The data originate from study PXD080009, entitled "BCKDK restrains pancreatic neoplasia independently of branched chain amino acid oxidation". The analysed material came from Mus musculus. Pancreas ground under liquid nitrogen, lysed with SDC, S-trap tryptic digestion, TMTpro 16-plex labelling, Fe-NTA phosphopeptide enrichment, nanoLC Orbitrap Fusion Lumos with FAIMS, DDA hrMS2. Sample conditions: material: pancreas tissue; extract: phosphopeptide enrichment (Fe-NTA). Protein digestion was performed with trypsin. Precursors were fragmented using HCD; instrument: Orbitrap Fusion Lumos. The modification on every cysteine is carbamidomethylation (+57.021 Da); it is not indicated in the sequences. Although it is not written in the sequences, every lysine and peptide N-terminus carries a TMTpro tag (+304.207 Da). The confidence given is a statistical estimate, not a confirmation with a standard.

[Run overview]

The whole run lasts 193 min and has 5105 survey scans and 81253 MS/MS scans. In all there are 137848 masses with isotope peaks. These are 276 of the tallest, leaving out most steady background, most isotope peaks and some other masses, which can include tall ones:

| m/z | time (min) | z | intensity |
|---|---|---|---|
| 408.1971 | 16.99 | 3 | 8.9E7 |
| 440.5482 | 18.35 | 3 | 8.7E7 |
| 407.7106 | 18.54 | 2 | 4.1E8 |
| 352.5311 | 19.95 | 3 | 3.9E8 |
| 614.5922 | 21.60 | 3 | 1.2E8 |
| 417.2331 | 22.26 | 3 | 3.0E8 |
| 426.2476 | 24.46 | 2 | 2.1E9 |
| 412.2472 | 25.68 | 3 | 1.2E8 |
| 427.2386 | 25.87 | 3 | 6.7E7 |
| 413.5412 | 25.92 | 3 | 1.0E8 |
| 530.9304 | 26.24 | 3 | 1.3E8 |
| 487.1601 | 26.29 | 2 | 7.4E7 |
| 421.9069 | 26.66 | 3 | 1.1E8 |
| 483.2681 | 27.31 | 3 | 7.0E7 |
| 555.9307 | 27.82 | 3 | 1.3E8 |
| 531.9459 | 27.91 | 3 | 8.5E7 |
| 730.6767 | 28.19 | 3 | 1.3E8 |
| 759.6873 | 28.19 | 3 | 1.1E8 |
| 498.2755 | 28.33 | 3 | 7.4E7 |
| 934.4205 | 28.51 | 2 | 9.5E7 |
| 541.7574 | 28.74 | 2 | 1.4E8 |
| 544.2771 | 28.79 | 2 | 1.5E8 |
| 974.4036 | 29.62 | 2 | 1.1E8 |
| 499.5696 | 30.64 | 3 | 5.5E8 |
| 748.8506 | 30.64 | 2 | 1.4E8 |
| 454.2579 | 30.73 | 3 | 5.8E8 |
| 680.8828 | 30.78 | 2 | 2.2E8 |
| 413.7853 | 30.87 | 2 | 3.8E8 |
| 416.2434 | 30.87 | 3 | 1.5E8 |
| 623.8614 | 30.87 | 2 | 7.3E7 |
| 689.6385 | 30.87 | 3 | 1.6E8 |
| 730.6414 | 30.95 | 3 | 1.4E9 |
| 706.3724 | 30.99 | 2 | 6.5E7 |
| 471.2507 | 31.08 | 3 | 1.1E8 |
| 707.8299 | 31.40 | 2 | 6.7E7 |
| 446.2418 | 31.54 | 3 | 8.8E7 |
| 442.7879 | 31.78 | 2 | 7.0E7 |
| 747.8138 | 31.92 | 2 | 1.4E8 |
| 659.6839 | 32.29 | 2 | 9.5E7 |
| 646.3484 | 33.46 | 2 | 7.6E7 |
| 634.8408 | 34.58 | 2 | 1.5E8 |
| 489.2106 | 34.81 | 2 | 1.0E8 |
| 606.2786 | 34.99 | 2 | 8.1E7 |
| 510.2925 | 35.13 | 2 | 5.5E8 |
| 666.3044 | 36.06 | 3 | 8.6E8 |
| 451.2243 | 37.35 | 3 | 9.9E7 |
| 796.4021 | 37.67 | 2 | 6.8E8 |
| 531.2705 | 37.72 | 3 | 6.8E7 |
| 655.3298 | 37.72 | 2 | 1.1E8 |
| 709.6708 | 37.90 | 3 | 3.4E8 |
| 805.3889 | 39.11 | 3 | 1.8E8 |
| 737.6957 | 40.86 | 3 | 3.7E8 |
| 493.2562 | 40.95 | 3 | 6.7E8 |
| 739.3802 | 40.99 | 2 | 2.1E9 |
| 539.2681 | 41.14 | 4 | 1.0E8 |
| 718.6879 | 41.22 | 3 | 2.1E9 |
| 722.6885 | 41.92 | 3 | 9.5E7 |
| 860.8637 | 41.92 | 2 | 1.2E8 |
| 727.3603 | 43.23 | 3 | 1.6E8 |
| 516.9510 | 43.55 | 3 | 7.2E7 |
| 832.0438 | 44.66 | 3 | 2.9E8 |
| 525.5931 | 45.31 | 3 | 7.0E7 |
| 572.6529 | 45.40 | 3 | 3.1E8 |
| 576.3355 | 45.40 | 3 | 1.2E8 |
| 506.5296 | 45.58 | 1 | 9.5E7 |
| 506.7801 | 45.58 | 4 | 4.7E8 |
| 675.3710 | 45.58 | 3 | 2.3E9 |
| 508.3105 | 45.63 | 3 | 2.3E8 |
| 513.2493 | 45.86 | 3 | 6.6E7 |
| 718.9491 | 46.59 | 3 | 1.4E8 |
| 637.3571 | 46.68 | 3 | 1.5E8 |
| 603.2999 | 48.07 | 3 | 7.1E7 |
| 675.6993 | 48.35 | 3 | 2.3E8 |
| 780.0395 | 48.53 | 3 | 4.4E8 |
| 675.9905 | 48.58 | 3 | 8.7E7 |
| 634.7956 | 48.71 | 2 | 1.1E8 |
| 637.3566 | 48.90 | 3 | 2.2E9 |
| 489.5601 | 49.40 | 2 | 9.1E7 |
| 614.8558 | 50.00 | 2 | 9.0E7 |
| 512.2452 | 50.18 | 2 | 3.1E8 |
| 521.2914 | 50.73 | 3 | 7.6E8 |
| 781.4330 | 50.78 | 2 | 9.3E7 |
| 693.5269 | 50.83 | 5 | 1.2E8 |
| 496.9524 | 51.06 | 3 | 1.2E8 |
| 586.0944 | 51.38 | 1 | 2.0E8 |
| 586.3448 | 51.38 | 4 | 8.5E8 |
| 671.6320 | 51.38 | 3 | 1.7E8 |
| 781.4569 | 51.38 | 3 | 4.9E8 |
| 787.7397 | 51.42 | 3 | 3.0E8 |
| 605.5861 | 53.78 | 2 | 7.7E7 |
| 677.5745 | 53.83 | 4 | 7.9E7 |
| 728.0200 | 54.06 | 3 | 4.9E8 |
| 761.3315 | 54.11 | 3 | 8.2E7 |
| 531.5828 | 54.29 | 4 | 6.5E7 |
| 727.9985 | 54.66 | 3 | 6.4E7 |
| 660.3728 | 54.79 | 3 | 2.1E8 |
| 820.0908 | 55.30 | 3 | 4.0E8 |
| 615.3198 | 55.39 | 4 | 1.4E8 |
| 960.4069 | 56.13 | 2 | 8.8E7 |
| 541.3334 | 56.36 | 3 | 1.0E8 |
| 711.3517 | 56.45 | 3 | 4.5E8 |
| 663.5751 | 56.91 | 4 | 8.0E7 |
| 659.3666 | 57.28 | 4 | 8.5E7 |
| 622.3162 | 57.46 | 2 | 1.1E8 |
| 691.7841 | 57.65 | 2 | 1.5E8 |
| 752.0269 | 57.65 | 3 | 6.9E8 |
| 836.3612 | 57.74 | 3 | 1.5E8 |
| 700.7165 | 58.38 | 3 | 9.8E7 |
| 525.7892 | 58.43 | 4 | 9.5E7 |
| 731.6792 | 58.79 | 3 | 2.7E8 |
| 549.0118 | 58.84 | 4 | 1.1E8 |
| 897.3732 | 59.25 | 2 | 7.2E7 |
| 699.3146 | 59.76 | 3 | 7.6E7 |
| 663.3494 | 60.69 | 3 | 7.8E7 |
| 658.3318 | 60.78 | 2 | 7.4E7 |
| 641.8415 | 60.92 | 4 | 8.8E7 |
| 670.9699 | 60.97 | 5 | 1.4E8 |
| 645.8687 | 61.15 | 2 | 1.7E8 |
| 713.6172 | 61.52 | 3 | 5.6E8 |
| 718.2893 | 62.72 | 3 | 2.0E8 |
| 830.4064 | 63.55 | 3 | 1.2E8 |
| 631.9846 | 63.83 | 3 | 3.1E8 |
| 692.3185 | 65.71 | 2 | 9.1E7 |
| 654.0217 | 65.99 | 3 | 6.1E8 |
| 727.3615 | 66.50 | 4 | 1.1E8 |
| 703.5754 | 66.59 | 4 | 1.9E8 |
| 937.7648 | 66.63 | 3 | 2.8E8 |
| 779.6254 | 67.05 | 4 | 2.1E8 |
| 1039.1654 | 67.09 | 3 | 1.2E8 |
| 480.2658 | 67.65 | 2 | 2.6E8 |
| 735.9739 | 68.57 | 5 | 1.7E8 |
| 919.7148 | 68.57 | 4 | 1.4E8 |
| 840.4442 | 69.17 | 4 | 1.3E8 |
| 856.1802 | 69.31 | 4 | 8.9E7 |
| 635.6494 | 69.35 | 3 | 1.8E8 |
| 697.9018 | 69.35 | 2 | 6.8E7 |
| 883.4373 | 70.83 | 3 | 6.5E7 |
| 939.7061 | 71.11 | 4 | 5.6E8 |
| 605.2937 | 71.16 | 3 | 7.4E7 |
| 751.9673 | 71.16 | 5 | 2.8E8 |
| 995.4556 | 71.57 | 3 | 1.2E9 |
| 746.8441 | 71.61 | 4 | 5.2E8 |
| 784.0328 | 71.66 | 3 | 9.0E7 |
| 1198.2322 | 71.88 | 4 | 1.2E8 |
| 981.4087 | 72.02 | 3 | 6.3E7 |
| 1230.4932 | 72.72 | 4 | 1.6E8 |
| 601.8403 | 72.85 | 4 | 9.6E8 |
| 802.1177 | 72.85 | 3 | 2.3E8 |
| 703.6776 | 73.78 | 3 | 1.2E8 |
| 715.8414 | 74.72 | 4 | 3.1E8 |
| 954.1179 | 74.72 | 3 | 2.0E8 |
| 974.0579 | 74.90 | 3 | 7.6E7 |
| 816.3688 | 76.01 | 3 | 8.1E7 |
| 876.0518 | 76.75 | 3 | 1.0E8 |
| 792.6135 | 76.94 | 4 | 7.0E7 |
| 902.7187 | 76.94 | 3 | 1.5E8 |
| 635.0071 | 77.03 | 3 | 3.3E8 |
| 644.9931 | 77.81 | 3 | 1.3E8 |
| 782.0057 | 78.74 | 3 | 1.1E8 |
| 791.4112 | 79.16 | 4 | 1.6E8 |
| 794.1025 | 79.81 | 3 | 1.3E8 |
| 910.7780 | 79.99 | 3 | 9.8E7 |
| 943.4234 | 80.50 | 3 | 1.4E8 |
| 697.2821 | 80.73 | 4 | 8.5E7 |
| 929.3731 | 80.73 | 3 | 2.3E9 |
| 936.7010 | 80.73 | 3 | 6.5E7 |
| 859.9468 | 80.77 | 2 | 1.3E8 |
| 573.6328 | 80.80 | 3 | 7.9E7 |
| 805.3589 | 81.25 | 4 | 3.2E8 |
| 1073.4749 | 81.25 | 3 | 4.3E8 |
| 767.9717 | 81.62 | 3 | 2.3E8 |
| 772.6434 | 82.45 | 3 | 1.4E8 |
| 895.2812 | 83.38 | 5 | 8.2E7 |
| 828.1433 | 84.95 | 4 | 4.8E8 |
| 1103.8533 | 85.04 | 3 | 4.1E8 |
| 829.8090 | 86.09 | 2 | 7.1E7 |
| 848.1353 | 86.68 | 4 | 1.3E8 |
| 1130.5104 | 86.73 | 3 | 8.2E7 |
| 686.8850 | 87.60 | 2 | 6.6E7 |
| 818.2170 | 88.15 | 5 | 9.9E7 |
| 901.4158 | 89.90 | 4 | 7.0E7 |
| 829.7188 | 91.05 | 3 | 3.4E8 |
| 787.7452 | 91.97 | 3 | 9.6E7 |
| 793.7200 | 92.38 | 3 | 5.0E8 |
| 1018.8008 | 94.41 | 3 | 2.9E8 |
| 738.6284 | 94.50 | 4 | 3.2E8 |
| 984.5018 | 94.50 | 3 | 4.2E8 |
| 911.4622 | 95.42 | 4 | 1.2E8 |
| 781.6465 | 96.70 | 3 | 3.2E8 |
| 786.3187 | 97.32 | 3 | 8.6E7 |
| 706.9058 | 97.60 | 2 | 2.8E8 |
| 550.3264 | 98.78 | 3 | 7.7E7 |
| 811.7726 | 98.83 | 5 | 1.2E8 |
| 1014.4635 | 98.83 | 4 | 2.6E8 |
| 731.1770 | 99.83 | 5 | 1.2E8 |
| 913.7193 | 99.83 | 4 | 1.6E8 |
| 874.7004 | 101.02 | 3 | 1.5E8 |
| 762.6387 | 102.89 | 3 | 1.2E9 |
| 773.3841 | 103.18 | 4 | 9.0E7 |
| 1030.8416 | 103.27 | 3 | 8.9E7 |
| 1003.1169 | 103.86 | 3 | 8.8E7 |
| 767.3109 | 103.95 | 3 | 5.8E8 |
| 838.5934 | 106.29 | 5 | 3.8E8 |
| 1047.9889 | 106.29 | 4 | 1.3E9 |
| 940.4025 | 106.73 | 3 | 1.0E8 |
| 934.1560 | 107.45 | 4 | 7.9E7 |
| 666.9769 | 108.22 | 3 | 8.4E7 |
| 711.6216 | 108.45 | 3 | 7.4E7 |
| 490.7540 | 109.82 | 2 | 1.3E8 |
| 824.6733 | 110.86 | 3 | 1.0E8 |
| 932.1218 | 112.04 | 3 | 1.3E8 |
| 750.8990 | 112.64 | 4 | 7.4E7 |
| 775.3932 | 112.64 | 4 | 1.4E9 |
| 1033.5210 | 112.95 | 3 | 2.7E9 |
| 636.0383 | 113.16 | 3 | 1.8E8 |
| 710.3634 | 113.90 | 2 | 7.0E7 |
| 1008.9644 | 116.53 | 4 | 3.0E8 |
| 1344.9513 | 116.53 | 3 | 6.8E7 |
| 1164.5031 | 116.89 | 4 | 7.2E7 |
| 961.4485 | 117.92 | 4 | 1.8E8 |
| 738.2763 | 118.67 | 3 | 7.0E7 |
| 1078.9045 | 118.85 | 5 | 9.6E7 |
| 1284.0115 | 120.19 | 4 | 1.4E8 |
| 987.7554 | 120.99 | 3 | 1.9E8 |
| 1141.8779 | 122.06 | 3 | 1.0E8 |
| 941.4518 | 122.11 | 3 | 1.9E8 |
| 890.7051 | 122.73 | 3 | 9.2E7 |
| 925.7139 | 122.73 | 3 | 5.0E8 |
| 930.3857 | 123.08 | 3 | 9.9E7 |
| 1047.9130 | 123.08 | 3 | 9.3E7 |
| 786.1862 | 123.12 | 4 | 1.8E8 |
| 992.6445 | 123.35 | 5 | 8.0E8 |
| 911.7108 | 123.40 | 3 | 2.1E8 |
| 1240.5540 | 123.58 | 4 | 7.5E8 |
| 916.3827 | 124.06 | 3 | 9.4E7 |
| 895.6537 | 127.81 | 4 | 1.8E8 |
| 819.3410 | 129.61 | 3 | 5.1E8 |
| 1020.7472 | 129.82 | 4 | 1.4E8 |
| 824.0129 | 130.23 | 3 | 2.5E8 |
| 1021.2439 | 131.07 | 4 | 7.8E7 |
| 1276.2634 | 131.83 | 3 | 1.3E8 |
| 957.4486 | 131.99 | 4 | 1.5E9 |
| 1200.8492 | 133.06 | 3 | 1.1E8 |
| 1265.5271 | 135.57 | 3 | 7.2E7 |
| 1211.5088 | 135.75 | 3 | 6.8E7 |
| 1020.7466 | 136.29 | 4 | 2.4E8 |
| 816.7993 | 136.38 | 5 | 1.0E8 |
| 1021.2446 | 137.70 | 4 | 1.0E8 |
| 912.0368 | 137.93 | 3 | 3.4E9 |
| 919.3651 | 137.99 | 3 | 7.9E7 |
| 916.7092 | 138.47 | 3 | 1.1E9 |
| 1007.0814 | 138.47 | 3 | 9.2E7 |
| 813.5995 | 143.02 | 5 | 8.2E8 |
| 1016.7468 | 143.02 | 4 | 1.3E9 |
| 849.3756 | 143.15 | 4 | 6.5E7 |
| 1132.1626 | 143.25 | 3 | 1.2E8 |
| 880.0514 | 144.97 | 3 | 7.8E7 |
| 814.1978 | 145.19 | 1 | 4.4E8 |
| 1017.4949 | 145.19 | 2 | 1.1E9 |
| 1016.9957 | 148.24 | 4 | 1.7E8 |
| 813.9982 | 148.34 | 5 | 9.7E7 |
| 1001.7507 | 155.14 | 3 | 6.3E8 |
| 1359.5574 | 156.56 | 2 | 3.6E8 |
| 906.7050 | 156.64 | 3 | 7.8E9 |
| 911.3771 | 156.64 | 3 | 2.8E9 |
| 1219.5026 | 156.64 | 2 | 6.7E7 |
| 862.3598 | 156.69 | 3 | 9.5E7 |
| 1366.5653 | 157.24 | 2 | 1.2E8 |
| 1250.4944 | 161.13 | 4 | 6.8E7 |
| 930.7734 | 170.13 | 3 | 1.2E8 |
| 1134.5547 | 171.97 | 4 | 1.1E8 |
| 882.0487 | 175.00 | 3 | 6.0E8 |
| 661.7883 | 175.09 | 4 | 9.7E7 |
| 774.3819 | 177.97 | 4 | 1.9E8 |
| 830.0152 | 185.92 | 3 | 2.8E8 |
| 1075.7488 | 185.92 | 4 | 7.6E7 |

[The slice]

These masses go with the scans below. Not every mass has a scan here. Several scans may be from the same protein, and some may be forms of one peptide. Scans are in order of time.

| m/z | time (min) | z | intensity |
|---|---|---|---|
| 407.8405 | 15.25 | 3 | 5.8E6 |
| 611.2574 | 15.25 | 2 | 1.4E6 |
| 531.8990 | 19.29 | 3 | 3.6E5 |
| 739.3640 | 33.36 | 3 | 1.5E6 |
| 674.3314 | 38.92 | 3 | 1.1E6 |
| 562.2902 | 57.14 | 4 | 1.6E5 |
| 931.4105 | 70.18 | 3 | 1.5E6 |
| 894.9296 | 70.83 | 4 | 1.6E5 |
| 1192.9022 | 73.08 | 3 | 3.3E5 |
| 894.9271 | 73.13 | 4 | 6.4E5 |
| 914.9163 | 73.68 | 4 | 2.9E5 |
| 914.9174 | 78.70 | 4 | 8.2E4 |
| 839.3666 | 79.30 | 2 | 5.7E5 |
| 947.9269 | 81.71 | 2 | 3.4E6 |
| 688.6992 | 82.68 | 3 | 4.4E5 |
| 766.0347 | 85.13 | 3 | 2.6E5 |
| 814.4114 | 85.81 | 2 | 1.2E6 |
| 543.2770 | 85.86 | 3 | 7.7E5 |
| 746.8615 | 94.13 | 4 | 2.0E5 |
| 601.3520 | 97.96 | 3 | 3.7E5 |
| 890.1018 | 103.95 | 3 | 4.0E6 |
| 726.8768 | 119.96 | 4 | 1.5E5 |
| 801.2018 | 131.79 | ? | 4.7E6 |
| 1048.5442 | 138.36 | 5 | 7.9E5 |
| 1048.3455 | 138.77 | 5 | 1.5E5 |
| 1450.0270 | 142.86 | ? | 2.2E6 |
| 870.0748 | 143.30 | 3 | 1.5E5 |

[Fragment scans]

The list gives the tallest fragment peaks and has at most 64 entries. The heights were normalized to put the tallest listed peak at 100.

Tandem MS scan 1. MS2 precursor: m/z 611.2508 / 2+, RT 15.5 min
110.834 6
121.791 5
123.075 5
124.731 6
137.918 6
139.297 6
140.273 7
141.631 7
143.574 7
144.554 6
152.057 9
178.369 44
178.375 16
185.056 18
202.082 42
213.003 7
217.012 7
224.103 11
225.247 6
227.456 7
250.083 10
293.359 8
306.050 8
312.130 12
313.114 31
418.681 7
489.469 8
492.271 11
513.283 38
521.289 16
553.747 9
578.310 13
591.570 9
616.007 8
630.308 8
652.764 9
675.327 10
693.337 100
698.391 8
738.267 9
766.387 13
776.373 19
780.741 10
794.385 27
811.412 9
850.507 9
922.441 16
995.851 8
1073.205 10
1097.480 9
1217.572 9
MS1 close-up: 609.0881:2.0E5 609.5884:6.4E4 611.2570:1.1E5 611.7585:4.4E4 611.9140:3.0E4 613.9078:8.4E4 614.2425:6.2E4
Best match: SEGDTQS(+79.97)N [very high]
Protein: Luc7-like protein 3 (Luc7l3, Q5SUF2)
Fragment ions: 202.082 (y2-H3PO4), 521.289 (b2), 578.310 (b3), 675.327 (b4-H2O), 693.337 (b4), 766.387 (a5), 776.373 (b5-H2O), 794.385 (b5), 922.441 (b6)

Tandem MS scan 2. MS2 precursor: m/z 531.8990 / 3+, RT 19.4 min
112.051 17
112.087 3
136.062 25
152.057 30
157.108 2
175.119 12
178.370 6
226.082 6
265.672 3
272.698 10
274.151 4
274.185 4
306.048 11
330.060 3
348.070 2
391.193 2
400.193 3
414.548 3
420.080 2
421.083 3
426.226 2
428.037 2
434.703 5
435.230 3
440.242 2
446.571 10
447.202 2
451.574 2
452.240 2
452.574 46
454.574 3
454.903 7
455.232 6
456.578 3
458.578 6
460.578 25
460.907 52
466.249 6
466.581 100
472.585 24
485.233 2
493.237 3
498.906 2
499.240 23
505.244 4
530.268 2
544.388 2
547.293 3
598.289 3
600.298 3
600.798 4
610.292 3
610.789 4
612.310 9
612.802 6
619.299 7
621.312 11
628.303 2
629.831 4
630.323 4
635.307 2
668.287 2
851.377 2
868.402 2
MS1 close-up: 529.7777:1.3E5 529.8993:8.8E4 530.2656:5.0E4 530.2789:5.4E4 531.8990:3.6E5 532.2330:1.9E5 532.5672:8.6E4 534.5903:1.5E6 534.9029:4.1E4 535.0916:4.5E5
Best match: S(+79.97)RS(+79.97)HDRSER [high]
Protein: Luc7-like protein 3 (Luc7l3, Q5SUF2)
Fragment ions: 112.087 (immonium R-NH3), 157.108 (y1-H2O), 175.119 (y1), 265.672 (b2-H3PO4++), 274.151 (y4++), 391.193 (y3), 400.193 (y6++), 434.703 (y7-H3PO4++), 499.240 (parent-H3PO4+++), 530.268 (y4-NH3), 547.293 (y4), 868.402 (y7-H3PO4)

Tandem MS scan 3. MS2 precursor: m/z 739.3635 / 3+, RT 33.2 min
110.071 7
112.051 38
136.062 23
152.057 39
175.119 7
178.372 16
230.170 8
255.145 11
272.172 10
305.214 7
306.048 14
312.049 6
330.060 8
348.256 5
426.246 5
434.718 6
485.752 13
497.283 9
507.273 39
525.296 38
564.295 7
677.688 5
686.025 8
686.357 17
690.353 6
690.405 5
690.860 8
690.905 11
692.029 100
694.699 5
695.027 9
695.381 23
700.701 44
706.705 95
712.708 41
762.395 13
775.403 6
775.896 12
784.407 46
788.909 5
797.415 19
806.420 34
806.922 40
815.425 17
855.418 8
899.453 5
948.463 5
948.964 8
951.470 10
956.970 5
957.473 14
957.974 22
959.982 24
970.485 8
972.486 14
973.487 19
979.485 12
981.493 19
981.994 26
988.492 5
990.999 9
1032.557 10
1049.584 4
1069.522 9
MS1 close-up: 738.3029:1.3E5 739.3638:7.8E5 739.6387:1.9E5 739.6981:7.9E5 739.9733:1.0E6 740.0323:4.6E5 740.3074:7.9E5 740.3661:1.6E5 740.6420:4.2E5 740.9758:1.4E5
Best match: SN(+0.98)GPT(+79.97)HTSPTRPTPQPR [moderate]
Protein: Palmdelphin (Palmd, Q9JHU2), if the peptide is right
Fragment ions: 110.071 (immonium H), 175.119 (y1), 255.145 (y2-NH3), 272.172 (y2), 305.214 (intact tag), 426.246 (y7++), 497.283 (y4), 507.273 (b2), 525.296 (y9++), 564.295 (b3), 695.381 (y6), 706.705 (parent-H3PO4+++), 806.420 (y15-H3PO4++), 806.922 (y15-H3PO4++ iso1), 1032.557 (y9-NH3), 1049.584 (y9), 1069.522 (b8-H3PO4)

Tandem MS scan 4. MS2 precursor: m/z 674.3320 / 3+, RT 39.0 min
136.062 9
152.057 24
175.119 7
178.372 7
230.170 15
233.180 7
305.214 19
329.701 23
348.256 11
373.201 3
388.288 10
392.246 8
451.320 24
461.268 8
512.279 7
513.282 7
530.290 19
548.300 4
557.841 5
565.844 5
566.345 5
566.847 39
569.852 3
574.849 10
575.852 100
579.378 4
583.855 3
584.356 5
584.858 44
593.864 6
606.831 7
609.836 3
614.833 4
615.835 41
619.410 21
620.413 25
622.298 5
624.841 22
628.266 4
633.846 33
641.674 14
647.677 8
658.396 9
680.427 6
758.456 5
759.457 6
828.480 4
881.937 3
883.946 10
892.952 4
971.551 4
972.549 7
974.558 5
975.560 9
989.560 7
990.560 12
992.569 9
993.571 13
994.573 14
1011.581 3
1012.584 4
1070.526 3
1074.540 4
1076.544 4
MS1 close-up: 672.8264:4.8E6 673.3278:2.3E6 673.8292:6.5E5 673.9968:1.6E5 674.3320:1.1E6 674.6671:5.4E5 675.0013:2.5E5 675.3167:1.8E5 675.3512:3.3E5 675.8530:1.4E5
Best match: RQS(+79.97)PEEDDTQK [high]
Protein: Erythrocyte membrane protein band 4.1 like 3 (Epb41l3, A0A5F8MPE1)
Fragment ions: 305.214 (intact tag), 329.701 (b3-H3PO4++), 451.320 (y1), 579.378 (y2), 622.298 (b8-H3PO4++), 641.674 (parent-H3PO4+++), 658.396 (b3-H3PO4), 680.427 (y3)

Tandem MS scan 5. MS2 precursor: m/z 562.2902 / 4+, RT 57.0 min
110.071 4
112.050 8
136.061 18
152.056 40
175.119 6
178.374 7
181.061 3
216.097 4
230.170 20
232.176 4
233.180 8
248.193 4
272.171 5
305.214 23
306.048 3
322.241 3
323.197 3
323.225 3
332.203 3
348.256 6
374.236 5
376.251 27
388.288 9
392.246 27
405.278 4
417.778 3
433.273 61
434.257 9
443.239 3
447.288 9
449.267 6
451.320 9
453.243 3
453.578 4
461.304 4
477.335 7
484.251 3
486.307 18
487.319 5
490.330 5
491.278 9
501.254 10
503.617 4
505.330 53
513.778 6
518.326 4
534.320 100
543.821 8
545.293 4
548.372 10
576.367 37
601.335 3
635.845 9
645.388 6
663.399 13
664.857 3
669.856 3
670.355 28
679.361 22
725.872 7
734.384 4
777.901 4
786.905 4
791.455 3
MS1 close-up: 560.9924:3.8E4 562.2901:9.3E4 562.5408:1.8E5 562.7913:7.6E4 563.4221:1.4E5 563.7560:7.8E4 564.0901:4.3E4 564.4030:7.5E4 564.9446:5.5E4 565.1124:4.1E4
Best match: SLASQSS(+79.97)DDHLNKR [high]; else SLASQS(+79.97)SDDHLNKR [very low]
The doubt is over which residue is modified.
Protein: Nuclear envelope pore membrane protein POM 121 (Pom121, Q8K3Z9)
Fragment ions, assuming the first: 110.071 (immonium H), 175.119 (y1), 305.214 (intact tag), 392.246 (b1), 417.778 (y4++), 477.335 (a2), 486.307 (y5++), 487.319 (b2-H2O), 505.330 (b2), 543.821 (y6++), 548.372 (a3), 576.367 (b3), 601.335 (y7++), 635.845 (y8-H3PO4++), 645.388 (b4-H2O), 663.399 (b4), 679.361 (y9-H3PO4++), 786.905 (y11-H3PO4++), 791.455 (b5)

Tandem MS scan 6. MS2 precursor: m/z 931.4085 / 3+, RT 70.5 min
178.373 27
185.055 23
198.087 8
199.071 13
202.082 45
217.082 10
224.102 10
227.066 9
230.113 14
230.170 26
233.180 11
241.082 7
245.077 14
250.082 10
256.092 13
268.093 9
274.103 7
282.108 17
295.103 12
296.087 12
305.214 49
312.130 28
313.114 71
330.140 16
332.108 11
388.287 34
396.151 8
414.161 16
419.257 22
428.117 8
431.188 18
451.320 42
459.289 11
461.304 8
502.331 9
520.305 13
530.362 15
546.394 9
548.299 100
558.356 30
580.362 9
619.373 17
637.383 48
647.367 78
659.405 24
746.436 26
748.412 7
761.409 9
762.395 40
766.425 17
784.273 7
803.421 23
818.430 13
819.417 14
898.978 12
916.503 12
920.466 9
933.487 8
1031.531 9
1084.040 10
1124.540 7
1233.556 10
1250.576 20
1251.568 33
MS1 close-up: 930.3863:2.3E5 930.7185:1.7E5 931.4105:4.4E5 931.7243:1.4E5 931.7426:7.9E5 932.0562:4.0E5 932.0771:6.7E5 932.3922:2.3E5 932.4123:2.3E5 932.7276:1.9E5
Best match: NEVNGTSEDIKS(+79.97)EGDTQS(+79.97)N [high]
Protein: Luc7-like protein 3 (Luc7l3, Q5SUF2)
Fragment ions: 202.082 (y2-H3PO4), 256.092 (int. GDT-H2O), 274.103 (int. GDT), 305.214 (intact tag), 330.140 (y3-H3PO4), 332.108 (int. SED), 419.257 (b1), 428.117 (y3), 431.188 (y4-H3PO4), 520.305 (a2), 548.299 (b2), 619.373 (a3), 647.367 (b3), 761.409 (b4), 818.430 (b5), 1233.556 (b9-NH3), 1250.576 (b9)

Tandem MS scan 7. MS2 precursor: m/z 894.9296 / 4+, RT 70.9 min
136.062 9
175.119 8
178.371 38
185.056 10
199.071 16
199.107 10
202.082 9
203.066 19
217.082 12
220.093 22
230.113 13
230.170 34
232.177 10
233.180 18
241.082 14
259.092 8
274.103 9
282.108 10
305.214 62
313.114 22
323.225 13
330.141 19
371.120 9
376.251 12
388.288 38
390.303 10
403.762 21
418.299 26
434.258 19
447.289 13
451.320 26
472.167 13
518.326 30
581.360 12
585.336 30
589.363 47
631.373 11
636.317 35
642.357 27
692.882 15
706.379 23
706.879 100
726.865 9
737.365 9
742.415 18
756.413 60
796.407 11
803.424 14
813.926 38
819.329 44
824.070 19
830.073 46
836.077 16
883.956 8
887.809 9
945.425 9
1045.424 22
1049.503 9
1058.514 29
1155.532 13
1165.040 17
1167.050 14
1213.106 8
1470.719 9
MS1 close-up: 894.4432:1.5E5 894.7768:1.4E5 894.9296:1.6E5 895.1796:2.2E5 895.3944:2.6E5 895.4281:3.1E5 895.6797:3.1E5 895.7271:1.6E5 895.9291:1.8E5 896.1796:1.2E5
Best match: ESDTKNEVNGTS(+79.97)EDIKSEGDTQSN [very low]; else ESDTKNEVNGTSEDIKS(+79.97)EGDTQSN [very low]; else ESDTKNEVNGT(+79.97)SEDIKSEGDTQSN [very low]; else ESDTKNEVNGTSEDIKSEGDT(+79.97)QSN [very low]
The doubt is over which residue is modified.
Protein: Luc7-like protein 3 (Luc7l3, Q5SUF2)
Fragment ions, assuming the first: 202.082 (y2-H2O), 203.066 (y2-NH3), 220.093 (y2), 274.103 (int. SEG), 305.214 (intact tag), 330.141 (y3-H2O), 434.258 (b1), 585.336 (b5++), 636.317 (b3), 642.357 (b6++), 706.879 (b7++), 737.365 (b4), 756.413 (b8++), 883.956 (b11-NH3++), 1155.532 (y19-H3PO4++)

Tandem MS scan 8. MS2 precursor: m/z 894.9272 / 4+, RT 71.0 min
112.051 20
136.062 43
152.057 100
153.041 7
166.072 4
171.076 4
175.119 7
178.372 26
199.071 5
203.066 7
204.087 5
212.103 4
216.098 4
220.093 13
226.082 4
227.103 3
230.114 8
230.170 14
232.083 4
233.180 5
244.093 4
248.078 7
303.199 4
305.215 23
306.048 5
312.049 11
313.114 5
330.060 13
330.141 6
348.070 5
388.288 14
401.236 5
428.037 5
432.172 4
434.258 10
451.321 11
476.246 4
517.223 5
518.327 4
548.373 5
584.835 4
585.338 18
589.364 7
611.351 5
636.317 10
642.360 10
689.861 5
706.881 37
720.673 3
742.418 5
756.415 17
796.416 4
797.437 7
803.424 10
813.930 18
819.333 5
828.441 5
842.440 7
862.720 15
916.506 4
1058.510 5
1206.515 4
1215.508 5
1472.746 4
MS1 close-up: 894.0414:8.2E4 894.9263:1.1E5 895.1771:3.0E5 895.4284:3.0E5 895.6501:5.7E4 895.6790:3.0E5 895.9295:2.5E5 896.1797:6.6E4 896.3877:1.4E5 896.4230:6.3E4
Best match: ESDTKNEVNGTSEDIKS(+79.97)EGDTQSN [low]; else ESDTKNEVNGTS(+79.97)EDIKSEGDTQSN [very low]; else ESDTKNEVNGT(+79.97)SEDIKSEGDTQSN [very low]; else ESDTKNEVNGTSEDIKSEGDT(+79.97)QSN [very low]
The doubt is over which residue is modified.
Protein: Luc7-like protein 3 (Luc7l3, Q5SUF2)
Fragment ions, assuming the first: 203.066 (y2-NH3), 220.093 (y2), 305.215 (intact tag), 330.141 (y3-H2O), 432.172 (y4-NH3), 434.258 (b1), 585.338 (b5++), 636.317 (b3), 642.360 (b6++), 706.881 (b7++), 756.415 (b8++), 842.440 (int. IKS(+79.97)E)

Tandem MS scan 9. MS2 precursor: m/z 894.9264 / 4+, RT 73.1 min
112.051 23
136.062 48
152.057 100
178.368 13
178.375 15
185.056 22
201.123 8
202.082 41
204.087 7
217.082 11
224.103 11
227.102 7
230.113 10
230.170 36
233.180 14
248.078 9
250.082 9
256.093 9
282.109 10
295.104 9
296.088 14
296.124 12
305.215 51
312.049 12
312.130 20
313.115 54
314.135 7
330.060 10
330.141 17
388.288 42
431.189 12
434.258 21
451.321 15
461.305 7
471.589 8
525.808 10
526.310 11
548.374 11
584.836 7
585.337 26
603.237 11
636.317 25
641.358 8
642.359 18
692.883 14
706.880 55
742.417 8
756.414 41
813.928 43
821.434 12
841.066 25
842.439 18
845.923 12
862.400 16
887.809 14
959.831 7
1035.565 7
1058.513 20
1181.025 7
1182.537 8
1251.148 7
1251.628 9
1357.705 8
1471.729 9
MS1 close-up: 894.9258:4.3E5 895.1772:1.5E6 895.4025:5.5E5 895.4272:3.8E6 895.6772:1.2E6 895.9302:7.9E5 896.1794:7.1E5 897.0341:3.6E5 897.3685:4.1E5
Best match: ESDTKNEVNGTSEDIKSEGDTQS(+79.97)N [high]
Protein: Luc7-like protein 3 (Luc7l3, Q5SUF2)
Fragment ions: 202.082 (y2-H3PO4), 305.215 (intact tag), 330.141 (y3-H3PO4), 431.189 (y4-H3PO4), 434.258 (b1), 585.337 (b5++), 603.237 (y6-H3PO4), 636.317 (b3), 642.359 (b6++), 706.880 (b7++), 756.414 (b8++)

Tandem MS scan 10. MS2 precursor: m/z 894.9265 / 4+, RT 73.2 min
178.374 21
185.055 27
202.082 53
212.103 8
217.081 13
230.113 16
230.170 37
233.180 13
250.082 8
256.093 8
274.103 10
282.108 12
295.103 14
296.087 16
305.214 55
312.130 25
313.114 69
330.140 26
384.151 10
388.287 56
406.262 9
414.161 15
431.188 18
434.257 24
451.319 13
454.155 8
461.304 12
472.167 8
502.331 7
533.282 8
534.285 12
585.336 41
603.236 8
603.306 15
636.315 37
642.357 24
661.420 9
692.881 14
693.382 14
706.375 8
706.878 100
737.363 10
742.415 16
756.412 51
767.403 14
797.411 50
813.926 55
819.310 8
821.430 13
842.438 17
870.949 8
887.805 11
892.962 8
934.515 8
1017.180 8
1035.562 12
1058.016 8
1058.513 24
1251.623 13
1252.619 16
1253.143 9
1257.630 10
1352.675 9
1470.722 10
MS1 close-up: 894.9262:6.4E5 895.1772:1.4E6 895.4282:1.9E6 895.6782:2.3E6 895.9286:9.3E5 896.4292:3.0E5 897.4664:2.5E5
Same precursor as scan 9 and at about the same time. Shared peaks include scan 9's b1, b3, b5++, b6++, b7++ and b8++.
Best match: ESDTKNEVNGTSEDIKSEGDTQS(+79.97)N [very high]
Protein: Luc7-like protein 3 (Luc7l3, Q5SUF2)
Fragment ions: 202.082 (y2-H3PO4), 256.093 (int. SEG-H2O), 274.103 (int. SEG), 305.214 (intact tag), 330.140 (y3-H3PO4), 406.262 (a1), 431.188 (y4-H3PO4), 434.257 (b1), 585.336 (b5++), 603.236 (y6-H3PO4), 636.315 (b3), 642.357 (b6++), 661.420 (int. DIK), 706.878 (b7++), 737.363 (b4), 756.412 (b8++), 819.310 (y8-H3PO4), 1058.016 (b14++), 1251.623 (y9-H3PO4), 1252.619 (y9-H3PO4 iso1)

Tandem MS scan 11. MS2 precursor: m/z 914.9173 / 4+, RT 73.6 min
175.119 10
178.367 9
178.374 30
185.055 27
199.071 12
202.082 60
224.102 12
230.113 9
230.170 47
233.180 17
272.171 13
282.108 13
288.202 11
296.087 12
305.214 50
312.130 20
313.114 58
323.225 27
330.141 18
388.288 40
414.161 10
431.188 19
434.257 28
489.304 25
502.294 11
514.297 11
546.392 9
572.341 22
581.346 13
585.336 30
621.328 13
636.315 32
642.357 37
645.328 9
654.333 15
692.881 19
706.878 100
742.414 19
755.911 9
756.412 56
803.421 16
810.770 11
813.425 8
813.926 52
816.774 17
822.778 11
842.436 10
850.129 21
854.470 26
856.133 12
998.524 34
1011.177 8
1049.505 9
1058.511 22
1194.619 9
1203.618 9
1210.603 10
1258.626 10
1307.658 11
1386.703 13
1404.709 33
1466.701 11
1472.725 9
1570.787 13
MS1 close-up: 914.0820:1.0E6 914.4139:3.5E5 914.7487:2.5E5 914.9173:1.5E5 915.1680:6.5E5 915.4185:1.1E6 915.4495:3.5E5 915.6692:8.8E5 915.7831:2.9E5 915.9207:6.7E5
Best match: ESDTKNEVNGTS(+79.97)EDIKSEGDTQS(+79.97)N [very low]; else ESDTKNEVNGTSEDIKS(+79.97)EGDTQS(+79.97)N [very low]; else ESDTKNEVNGT(+79.97)SEDIKSEGDTQS(+79.97)N [very low]
The doubt is over which residue is modified.
Protein: Luc7-like protein 3 (Luc7l3, Q5SUF2)
Fragment ions, assuming the first: 202.082 (y2-H3PO4), 305.214 (intact tag), 330.141 (y3-H3PO4), 431.188 (y4-H3PO4), 434.257 (b1), 585.336 (b5++), 636.315 (b3), 642.357 (b6++), 706.878 (b7++), 756.412 (b8++)

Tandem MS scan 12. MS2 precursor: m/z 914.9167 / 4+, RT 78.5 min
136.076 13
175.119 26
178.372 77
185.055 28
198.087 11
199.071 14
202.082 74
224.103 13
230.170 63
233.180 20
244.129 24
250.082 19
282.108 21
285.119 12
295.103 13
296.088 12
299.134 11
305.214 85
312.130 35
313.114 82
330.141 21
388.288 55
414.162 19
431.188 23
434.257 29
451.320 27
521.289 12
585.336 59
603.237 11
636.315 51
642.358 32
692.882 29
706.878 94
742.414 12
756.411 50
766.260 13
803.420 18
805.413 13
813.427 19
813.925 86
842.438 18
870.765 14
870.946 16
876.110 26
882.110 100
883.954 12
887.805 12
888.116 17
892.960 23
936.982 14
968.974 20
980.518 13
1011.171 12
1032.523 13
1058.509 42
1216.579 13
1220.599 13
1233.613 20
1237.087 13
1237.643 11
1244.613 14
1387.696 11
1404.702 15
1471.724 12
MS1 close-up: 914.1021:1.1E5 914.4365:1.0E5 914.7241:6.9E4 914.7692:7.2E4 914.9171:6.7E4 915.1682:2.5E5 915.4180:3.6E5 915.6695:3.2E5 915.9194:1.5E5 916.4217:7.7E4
Best match: ESDTKNEVNGTS(+79.97)EDIKSEGDTQS(+79.97)N [very low]; else ESDTKNEVNGTSEDIKS(+79.97)EGDTQS(+79.97)N [very low]; else ESDTKNEVNGT(+79.97)SEDIKSEGDTQS(+79.97)N [very low]
The doubt is over which residue is modified.
Protein: Luc7-like protein 3 (Luc7l3, Q5SUF2)
Fragment ions, assuming the first: 202.082 (y2-H3PO4), 305.214 (intact tag), 330.141 (y3-H3PO4), 431.188 (y4-H3PO4), 434.257 (b1), 521.289 (b2), 585.336 (b5++), 603.237 (y6-H3PO4), 636.315 (b3), 642.358 (b6++), 706.878 (b7++), 756.411 (b8++), 813.427 (b9++), 883.954 (b11-NH3++)

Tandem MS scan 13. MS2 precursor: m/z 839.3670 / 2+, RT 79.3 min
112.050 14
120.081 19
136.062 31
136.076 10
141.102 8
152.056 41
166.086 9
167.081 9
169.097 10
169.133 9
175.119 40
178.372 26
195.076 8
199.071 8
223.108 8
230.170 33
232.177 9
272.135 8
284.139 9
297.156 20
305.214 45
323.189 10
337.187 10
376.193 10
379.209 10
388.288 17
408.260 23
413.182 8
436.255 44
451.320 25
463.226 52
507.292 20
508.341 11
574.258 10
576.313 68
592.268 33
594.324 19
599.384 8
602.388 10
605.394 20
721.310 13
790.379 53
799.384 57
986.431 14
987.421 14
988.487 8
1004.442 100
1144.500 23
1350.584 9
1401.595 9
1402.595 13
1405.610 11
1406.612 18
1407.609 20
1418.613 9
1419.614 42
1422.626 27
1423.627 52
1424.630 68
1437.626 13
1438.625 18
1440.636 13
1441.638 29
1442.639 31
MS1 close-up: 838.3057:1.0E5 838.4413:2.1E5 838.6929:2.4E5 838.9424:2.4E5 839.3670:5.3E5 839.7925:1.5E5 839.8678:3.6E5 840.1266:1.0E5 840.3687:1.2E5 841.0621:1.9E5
Best match: MAS(+79.97)PWEESSNR [very high]
Protein: Palmdelphin (Palmd, Q9JHU2)
Fragment ions: 175.119 (y1), 272.135 (y2-NH3), 305.214 (intact tag), 376.193 (y3), 408.260 (a1), 413.182 (int. PWE), 436.255 (b1), 463.226 (y4), 507.292 (b2), 574.258 (y5-H2O), 576.313 (b3-H3PO4), 592.268 (y5), 721.310 (y6), 790.379 (parent-H3PO4++), 986.431 (y8-H2O), 987.421 (y8-NH3), 988.487 (b6-H3PO4), 1004.442 (y8), 1144.500 (y10-H3PO4)

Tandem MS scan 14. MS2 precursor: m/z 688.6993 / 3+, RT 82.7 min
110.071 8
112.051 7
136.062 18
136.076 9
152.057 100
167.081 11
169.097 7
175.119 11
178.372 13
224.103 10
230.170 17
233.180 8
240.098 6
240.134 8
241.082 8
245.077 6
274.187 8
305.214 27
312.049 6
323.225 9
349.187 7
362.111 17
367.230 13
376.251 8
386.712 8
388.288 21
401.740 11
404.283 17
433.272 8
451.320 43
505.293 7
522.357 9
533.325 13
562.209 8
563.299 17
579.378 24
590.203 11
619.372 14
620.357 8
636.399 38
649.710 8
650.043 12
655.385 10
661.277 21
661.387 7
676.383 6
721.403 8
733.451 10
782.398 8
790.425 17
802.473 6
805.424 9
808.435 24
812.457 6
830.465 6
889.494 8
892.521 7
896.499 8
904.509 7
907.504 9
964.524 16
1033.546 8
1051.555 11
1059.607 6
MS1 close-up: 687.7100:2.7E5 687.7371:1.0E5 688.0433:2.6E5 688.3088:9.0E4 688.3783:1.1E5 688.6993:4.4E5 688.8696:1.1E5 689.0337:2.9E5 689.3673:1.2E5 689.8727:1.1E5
Best match: VESTSVGSIS(+79.97)PGGAK [very high]
Protein: Erythrocyte membrane protein band 4.1 like 3 (Epb41l3, A0A5F8MPE1)
Fragment ions: 305.214 (intact tag), 367.230 (y5++), 401.740 (y6-H3PO4++), 404.283 (b1), 451.320 (y1), 522.357 (y2), 533.325 (b2), 579.378 (y3), 619.372 (y4-NH3), 620.357 (b3), 636.399 (y4), 721.403 (b4), 733.451 (y5), 790.425 (b5-H2O), 802.473 (y6-H3PO4), 808.435 (b5), 889.494 (b6-H2O), 907.504 (b6), 964.524 (b7), 1033.546 (b8-H2O), 1051.555 (b8), 1059.607 (y9-H3PO4)

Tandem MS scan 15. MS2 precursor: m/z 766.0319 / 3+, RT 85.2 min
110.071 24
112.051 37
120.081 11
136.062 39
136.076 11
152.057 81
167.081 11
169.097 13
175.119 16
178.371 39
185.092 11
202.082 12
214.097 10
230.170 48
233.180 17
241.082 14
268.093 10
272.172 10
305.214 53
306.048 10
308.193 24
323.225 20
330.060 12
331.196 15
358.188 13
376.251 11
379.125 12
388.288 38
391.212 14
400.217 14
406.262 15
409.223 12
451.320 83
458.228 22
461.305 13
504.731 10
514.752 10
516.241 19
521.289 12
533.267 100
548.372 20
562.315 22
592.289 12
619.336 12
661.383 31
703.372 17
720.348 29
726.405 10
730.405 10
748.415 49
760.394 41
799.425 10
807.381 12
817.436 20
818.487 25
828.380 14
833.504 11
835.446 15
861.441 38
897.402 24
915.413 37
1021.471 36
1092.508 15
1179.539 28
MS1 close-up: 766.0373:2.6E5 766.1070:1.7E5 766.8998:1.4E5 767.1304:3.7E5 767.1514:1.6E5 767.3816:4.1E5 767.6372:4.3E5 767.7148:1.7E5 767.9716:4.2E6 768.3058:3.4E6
Best match: TS(+79.97)SVSSLASACTGGIPSSSR [low]; else TSS(+79.97)VSSLASACTGGIPSSSR [low]
The doubt is over which residue is modified.
Protein: Nuclear envelope pore membrane protein POM 121 (Pom121, Q8K3Z9)
Fragment ions, assuming the first: 175.119 (y1), 305.214 (intact tag), 406.262 (b1), 516.241 (y5-NH3), 533.267 (y5), 562.315 (b3-H3PO4), 661.383 (b4-H3PO4), 703.372 (y7), 748.415 (b5-H3PO4), 760.394 (y8), 828.380 (b5-H2O), 835.446 (b6-H3PO4), 861.441 (y9), 915.413 (b6-H2O), 1021.471 (y10), 1092.508 (y11), 1179.539 (y12)

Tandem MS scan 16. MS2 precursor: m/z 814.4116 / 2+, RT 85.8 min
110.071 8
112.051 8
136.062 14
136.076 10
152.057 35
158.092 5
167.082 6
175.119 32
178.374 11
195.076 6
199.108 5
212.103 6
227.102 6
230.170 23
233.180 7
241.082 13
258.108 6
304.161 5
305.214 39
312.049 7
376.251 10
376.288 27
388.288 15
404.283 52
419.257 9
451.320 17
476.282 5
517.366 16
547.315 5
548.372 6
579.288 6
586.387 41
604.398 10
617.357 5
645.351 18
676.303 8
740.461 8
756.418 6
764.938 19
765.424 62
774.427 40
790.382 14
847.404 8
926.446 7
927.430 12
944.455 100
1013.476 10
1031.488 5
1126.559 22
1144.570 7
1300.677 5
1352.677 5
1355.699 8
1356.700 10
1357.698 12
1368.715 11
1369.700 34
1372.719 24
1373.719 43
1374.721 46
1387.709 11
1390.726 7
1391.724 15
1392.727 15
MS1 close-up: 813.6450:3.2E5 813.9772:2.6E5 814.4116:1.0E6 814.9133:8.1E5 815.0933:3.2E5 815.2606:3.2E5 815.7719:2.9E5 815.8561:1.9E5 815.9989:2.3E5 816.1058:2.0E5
Best match: VIS(+79.97)PGPNFQER [very high]
Protein: Palmdelphin (Palmd, Q9JHU2)
Fragment ions: 158.092 (y1-NH3), 175.119 (y1), 212.103 (int. PN), 258.108 (int. QE), 304.161 (y2), 305.214 (intact tag), 376.288 (a1), 404.283 (b1), 517.366 (b2), 579.288 (y4), 586.387 (b3-H3PO4), 676.303 (y5-NH3), 740.461 (b5-H3PO4), 765.424 (parent-H3PO4++), 790.382 (y6), 847.404 (y7), 926.446 (y8-H2O), 927.430 (y8-NH3), 944.455 (y8), 1013.476 (y9-H3PO4), 1126.559 (y10-H3PO4)

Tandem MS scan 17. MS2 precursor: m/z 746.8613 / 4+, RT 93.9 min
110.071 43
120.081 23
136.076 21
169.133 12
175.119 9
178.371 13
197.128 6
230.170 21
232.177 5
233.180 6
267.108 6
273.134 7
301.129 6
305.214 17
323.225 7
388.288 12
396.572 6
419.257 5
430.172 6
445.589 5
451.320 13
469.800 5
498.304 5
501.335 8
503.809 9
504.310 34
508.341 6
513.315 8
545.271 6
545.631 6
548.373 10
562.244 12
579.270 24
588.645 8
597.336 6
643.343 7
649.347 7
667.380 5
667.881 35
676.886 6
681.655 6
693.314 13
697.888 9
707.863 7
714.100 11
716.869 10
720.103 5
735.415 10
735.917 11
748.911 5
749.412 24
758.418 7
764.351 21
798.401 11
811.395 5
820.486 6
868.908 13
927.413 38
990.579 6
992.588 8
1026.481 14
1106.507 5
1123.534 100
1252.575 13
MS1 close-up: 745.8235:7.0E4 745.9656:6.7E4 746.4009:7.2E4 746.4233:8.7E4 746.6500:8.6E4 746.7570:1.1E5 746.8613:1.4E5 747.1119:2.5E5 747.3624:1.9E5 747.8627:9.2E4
Best match: NSKS(+79.97)PTEYHEPVYANPFCR [high]; else NSKSPT(+79.97)EYHEPVYANPFCR [very low]
The doubt is over which residue is modified.
Protein: Palmdelphin (Palmd, Q9JHU2)
Fragment ions, assuming the first: 110.071 (immonium H), 120.081 (immonium F), 136.076 (immonium Y), 169.133 (int. PV-CO), 175.119 (y1), 197.128 (int. PV), 267.108 (int. HE), 273.134 (int. YH-CO), 301.129 (int. YH), 305.214 (intact tag), 419.257 (b1), 430.172 (int. EYH), 469.800 (b3++), 504.310 (b4-H3PO4++), 545.271 (int. PVYAN), 562.244 (y4-NH3), 579.270 (y4), 643.343 (b6-H2O++), 667.881 (b7-H3PO4++), 693.314 (y5), 707.863 (b7-H2O++), 716.869 (b7++), 749.412 (b8-H3PO4++), 764.351 (y6), 798.401 (b8++), 927.413 (y7), 1026.481 (y8), 1106.507 (y9-NH3), 1123.534 (y9), 1252.575 (y10)

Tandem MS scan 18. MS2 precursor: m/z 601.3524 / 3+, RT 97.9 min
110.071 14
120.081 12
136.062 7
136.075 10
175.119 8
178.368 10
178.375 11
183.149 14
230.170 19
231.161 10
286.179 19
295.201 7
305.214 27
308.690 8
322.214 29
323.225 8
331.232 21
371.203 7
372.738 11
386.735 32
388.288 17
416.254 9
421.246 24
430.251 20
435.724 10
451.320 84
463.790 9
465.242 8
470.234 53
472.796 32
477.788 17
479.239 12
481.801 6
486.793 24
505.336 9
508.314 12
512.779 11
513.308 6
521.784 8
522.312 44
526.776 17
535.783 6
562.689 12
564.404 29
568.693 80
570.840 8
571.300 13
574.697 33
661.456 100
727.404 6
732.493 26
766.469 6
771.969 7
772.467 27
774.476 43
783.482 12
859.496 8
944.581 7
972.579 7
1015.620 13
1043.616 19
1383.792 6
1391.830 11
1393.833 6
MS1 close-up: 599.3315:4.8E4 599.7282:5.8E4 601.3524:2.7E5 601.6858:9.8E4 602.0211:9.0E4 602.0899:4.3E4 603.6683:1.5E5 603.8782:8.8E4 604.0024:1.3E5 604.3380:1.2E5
Best match: RLS(+79.97)ESLAPIK [very high]
Protein: Erythrocyte membrane protein band 4.1 like 3 (Epb41l3, A0A5F8MPE1)
Fragment ions: 231.161 (b1++), 305.214 (intact tag), 322.214 (b3-H3PO4++), 331.232 (y3++), 371.203 (b3++), 386.735 (b4-H3PO4++), 430.251 (b5-H3PO4++), 435.724 (b4++), 451.320 (y1), 470.234 (b5-H2O++), 479.239 (b5++), 486.793 (b6-H3PO4++), 522.312 (b7-H3PO4++), 526.776 (b6-H2O++), 535.783 (b6++), 564.404 (y2), 568.693 (parent-H3PO4+++), 570.840 (b8-H3PO4++), 571.300 (b7++), 661.456 (y3), 732.493 (y4), 772.467 (b4-H3PO4), 859.496 (b5-H3PO4), 972.579 (b6-H3PO4), 1043.616 (b7-H3PO4)

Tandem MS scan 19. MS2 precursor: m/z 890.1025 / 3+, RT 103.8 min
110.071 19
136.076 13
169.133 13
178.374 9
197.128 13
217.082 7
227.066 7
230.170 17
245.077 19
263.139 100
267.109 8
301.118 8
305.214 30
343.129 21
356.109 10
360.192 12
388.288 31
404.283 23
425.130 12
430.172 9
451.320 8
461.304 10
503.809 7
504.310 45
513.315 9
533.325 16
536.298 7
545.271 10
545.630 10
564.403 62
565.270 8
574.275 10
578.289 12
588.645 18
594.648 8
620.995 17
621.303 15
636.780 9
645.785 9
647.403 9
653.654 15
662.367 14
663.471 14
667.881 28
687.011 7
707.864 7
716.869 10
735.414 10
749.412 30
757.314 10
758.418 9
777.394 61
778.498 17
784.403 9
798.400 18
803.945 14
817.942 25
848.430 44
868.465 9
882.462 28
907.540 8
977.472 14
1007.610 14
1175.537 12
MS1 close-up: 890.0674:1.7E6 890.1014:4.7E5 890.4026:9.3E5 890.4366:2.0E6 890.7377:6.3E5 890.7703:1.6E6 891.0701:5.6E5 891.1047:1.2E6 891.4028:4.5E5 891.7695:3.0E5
Against scan 17, this peptide measures about 316.13 Da lighter. The peaks in common include that scan's b7++ and b8++. Shifted by that mass: scan 17's y4 to 263.139 (y2 here).
Best match: NSKS(+79.97)PTEYHEPVYANPF [moderate]; else NS(+79.97)KSPTEYHEPVYANPF [very low]
The doubt is over which residue is modified.
Protein: Palmdelphin (Palmd, Q9JHU2)
Fragment ions, assuming the first: 110.071 (immonium H), 136.076 (immonium Y), 263.139 (y2), 305.214 (intact tag), 360.192 (int. PVY), 430.172 (int. EYH), 504.310 (b4-H3PO4++), 545.271 (int. PVYAN), 667.881 (b7-H3PO4++), 707.864 (b7-H2O++), 716.869 (b7++), 749.412 (b8-H3PO4++), 757.314 (int. PTEYHE), 798.400 (b8++), 817.942 (b9-H3PO4++), 882.462 (b10-H3PO4++), 1007.610 (b4-H3PO4)

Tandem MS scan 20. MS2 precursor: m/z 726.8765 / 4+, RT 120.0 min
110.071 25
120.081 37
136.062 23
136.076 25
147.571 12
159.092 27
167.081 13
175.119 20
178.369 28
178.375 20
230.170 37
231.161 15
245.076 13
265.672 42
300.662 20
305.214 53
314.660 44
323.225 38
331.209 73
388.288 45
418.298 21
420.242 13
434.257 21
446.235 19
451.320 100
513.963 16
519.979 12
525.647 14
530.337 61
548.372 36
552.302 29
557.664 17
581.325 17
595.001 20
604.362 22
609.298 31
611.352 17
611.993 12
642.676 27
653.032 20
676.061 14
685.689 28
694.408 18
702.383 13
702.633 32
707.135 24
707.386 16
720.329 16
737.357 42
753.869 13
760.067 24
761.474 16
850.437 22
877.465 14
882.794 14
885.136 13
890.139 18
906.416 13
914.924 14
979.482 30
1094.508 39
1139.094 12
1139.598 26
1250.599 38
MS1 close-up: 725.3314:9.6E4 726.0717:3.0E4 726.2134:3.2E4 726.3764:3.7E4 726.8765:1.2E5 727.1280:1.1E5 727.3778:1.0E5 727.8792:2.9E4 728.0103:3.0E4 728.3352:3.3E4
Best match: RS(+79.97)PPKWVDGVDEIQYDVGR [very high]
Protein: Syntaxin-16 (Stx16, Q8BVI5)
Fragment ions: 136.076 (immonium Y), 159.092 (immonium W), 175.119 (y1), 231.161 (b1++), 245.076 (int. DE), 265.672 (b2-H3PO4++), 305.214 (intact tag), 314.660 (b2++), 331.209 (y3), 446.235 (y4), 513.963 (b7+++), 530.337 (b2-H3PO4), 552.302 (b8+++), 609.298 (y5), 642.676 (b11+++), 685.689 (b12+++), 702.383 (parent-H3PO4++++), 702.633 (parent-H3PO4++++ iso1), 720.329 (y6-NH3), 737.357 (y6), 850.437 (y7), 979.482 (y8), 1094.508 (y9), 1139.094 (y17++), 1139.598 (b14-H2O++), 1250.599 (y11)

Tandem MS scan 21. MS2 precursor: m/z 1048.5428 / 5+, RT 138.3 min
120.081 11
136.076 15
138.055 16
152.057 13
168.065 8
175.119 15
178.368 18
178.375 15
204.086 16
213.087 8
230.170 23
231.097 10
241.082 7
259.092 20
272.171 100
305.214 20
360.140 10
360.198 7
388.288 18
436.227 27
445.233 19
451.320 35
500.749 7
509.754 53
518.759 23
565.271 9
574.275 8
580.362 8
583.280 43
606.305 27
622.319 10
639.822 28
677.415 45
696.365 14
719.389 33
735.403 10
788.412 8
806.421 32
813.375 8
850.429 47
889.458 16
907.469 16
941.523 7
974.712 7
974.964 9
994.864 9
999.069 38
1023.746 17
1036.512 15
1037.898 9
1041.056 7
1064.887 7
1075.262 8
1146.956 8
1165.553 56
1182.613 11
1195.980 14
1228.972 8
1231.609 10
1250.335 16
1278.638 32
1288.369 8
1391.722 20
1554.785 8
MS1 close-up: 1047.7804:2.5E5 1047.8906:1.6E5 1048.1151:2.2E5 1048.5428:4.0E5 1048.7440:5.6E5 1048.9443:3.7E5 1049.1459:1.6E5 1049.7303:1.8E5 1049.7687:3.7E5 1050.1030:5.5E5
Best match: GDELSTEELLYFSQLQVSKPADEKETESGRNS(+79.97)PEK with an M+1 precursor [moderate]; else GDELSTEELLYFSQLQVSKPADEKETES(+79.97)GRNSPEK with an M+1 precursor [very low]; else GDELSTEELLYFSQLQVSKPADEKET(+79.97)ESGRNSPEK with an M+1 precursor [very low]
The doubt is over which residue is modified.
Protein: TBC1 domain family member 8B (Tbc1d8b, A3KGB4)
Fragment ions, assuming the first: 120.081 (immonium F), 136.076 (immonium Y), 305.214 (intact tag), 360.140 (int. TEE), 451.320 (y1), 580.362 (y2), 606.305 (b3), 677.415 (y3), 719.389 (b4), 788.412 (b5-H2O), 806.421 (b5), 889.458 (b6-H2O), 907.469 (b6), 1036.512 (b7), 1041.056 (y13-H3PO4++), 1165.553 (b8), 1182.613 (y16-H3PO4++), 1231.609 (y16++), 1278.638 (b9), 1391.722 (b10), 1554.785 (b11)

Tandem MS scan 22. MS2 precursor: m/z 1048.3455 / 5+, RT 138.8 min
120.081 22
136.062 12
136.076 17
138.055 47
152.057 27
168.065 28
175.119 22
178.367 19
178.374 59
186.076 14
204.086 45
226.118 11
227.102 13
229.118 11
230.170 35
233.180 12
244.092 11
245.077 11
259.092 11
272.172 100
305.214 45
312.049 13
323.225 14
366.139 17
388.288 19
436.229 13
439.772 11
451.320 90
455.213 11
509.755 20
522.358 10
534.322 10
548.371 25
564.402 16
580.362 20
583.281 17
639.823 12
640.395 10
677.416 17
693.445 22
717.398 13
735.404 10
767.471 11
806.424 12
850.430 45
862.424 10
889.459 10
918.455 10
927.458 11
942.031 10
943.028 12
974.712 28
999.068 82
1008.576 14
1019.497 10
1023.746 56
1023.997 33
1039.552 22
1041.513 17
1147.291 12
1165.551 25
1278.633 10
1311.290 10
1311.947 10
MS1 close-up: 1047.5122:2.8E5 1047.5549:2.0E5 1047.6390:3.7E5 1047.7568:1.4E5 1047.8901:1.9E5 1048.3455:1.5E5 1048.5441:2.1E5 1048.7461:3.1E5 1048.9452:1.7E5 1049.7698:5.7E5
Best match: GDELSTEELLYFSQLQVSKPADEKETESGRNS(+79.97)PEK [very low]; else GDELSTEELLYFSQLQVSKPADEKETES(+79.97)GRNSPEK [very low]; else GDELSTEELLY(+79.97)FSQLQVSKPADEKETESGRNSPEK [very low]; else GDELSTEELLYFS(+79.97)QLQVSKPADEKETESGRNSPEK [very low]
The doubt is over which residue is modified.
Protein: TBC1 domain family member 8B (Tbc1d8b, A3KGB4), if the peptide is right
Fragment ions, assuming the first: 120.081 (immonium F), 136.076 (immonium Y), 305.214 (intact tag), 451.320 (y1), 580.362 (y2), 677.416 (y3), 806.424 (b5), 889.459 (b6-H2O), 1165.551 (b8), 1278.633 (b9)

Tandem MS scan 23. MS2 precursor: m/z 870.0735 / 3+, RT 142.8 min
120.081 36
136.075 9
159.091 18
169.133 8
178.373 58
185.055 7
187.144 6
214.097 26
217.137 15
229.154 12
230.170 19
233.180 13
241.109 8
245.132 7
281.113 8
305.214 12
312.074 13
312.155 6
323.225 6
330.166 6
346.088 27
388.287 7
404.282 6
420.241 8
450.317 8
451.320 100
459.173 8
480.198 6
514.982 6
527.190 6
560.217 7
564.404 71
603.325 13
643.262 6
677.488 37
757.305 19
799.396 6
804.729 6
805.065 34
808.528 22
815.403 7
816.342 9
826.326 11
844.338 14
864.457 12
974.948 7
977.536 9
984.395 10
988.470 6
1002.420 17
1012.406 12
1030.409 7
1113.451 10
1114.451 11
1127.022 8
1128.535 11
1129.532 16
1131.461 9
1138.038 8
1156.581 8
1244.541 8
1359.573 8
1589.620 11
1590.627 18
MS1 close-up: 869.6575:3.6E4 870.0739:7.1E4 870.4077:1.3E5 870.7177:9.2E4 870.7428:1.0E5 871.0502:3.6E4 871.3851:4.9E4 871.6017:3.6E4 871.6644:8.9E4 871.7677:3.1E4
Best match: none found

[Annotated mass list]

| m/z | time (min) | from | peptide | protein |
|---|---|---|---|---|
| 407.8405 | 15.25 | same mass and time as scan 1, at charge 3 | SEGDTQS(+79.97)N | Luc7l3 |
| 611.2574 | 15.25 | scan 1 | SEGDTQS(+79.97)N | Luc7l3 |
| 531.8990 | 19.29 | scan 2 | S(+79.97)RS(+79.97)HDRSER | Luc7l3 |
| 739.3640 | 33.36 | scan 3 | SN(+0.98)GPT(+79.97)HTSPTRPTPQPR (uncertain) | Palmd, if the peptide is right |
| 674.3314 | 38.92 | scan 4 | RQS(+79.97)PEEDDTQK | Epb41l3 |
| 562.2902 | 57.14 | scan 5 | SLASQSS(+79.97)DDHLNKR (site uncertain) | Pom121 |
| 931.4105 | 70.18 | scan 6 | NEVNGTSEDIKS(+79.97)EGDTQS(+79.97)N | Luc7l3 |
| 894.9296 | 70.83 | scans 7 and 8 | ESDTKNEVNGTSEDIKS(+79.97)EGDTQSN (site uncertain) | Luc7l3 |
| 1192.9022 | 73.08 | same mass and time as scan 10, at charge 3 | ESDTKNEVNGTSEDIKSEGDTQS(+79.97)N | Luc7l3 |
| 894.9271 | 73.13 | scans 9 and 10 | ESDTKNEVNGTSEDIKSEGDTQS(+79.97)N | Luc7l3 |
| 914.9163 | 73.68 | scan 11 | ESDTKNEVNGTS(+79.97)EDIKSEGDTQS(+79.97)N (site uncertain) | Luc7l3 |
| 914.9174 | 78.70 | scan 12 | ESDTKNEVNGTS(+79.97)EDIKSEGDTQS(+79.97)N (site uncertain) | Luc7l3 |
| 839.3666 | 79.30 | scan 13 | MAS(+79.97)PWEESSNR | Palmd |
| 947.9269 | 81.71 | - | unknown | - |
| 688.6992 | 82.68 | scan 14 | VESTSVGSIS(+79.97)PGGAK | Epb41l3 |
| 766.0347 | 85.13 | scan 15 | TS(+79.97)SVSSLASACTGGIPSSSR (site uncertain) | Pom121 |
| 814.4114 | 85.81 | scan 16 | VIS(+79.97)PGPNFQER | Palmd |
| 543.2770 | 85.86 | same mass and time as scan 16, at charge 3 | VIS(+79.97)PGPNFQER | Palmd |
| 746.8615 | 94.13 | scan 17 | NSKS(+79.97)PTEYHEPVYANPFCR (site uncertain) | Palmd |
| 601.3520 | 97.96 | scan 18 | RLS(+79.97)ESLAPIK | Epb41l3 |
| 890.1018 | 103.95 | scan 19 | NSKS(+79.97)PTEYHEPVYANPF (site uncertain) | Palmd |
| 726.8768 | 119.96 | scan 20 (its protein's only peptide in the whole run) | RS(+79.97)PPKWVDGVDEIQYDVGR | Stx16 (rests on one peptide) |
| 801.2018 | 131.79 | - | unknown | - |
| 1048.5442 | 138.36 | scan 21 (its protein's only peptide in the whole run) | GDELSTEELLYFSQLQVSKPADEKETESGRNS(+79.97)PEK with an M+1 precursor (site uncertain) | Tbc1d8b (rests on one peptide) |
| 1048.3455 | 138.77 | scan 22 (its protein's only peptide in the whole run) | GDELSTEELLYFSQLQVSKPADEKETESGRNS(+79.97)PEK (only a guess) | Tbc1d8b, if the peptide is right (rests on one peptide) |
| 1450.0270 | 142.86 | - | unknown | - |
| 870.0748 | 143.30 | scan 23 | unknown | - |

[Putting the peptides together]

- Scans 1, 2, 6, 7, 8, 9, 10, 11 and 12: 4 peptides of Luc7-like protein 3 (Luc7l3, Q5SUF2). These scans cover residues 333-341 and 409-432 of its 432 residues.
- Scans 4, 14 and 18: 3 peptides of Erythrocyte membrane protein band 4.1 like 3 (Epb41l3, A0A5F8MPE1). These scans cover residues 654-663, 669-679 and 918-932 of its 1052 residues.
- Scans 5 and 15: 2 peptides of Nuclear envelope pore membrane protein POM 121 (Pom121, Q8K3Z9). These scans cover residues 349-362 and 365-384 of its 1200 residues.
- Scans 13, 16, 17 and 19: 4 peptides of Palmdelphin (Palmd, Q9JHU2). These scans cover residues 249-267, 276-286 and 347-357 of its 551 residues. Scan 3 may belong here too.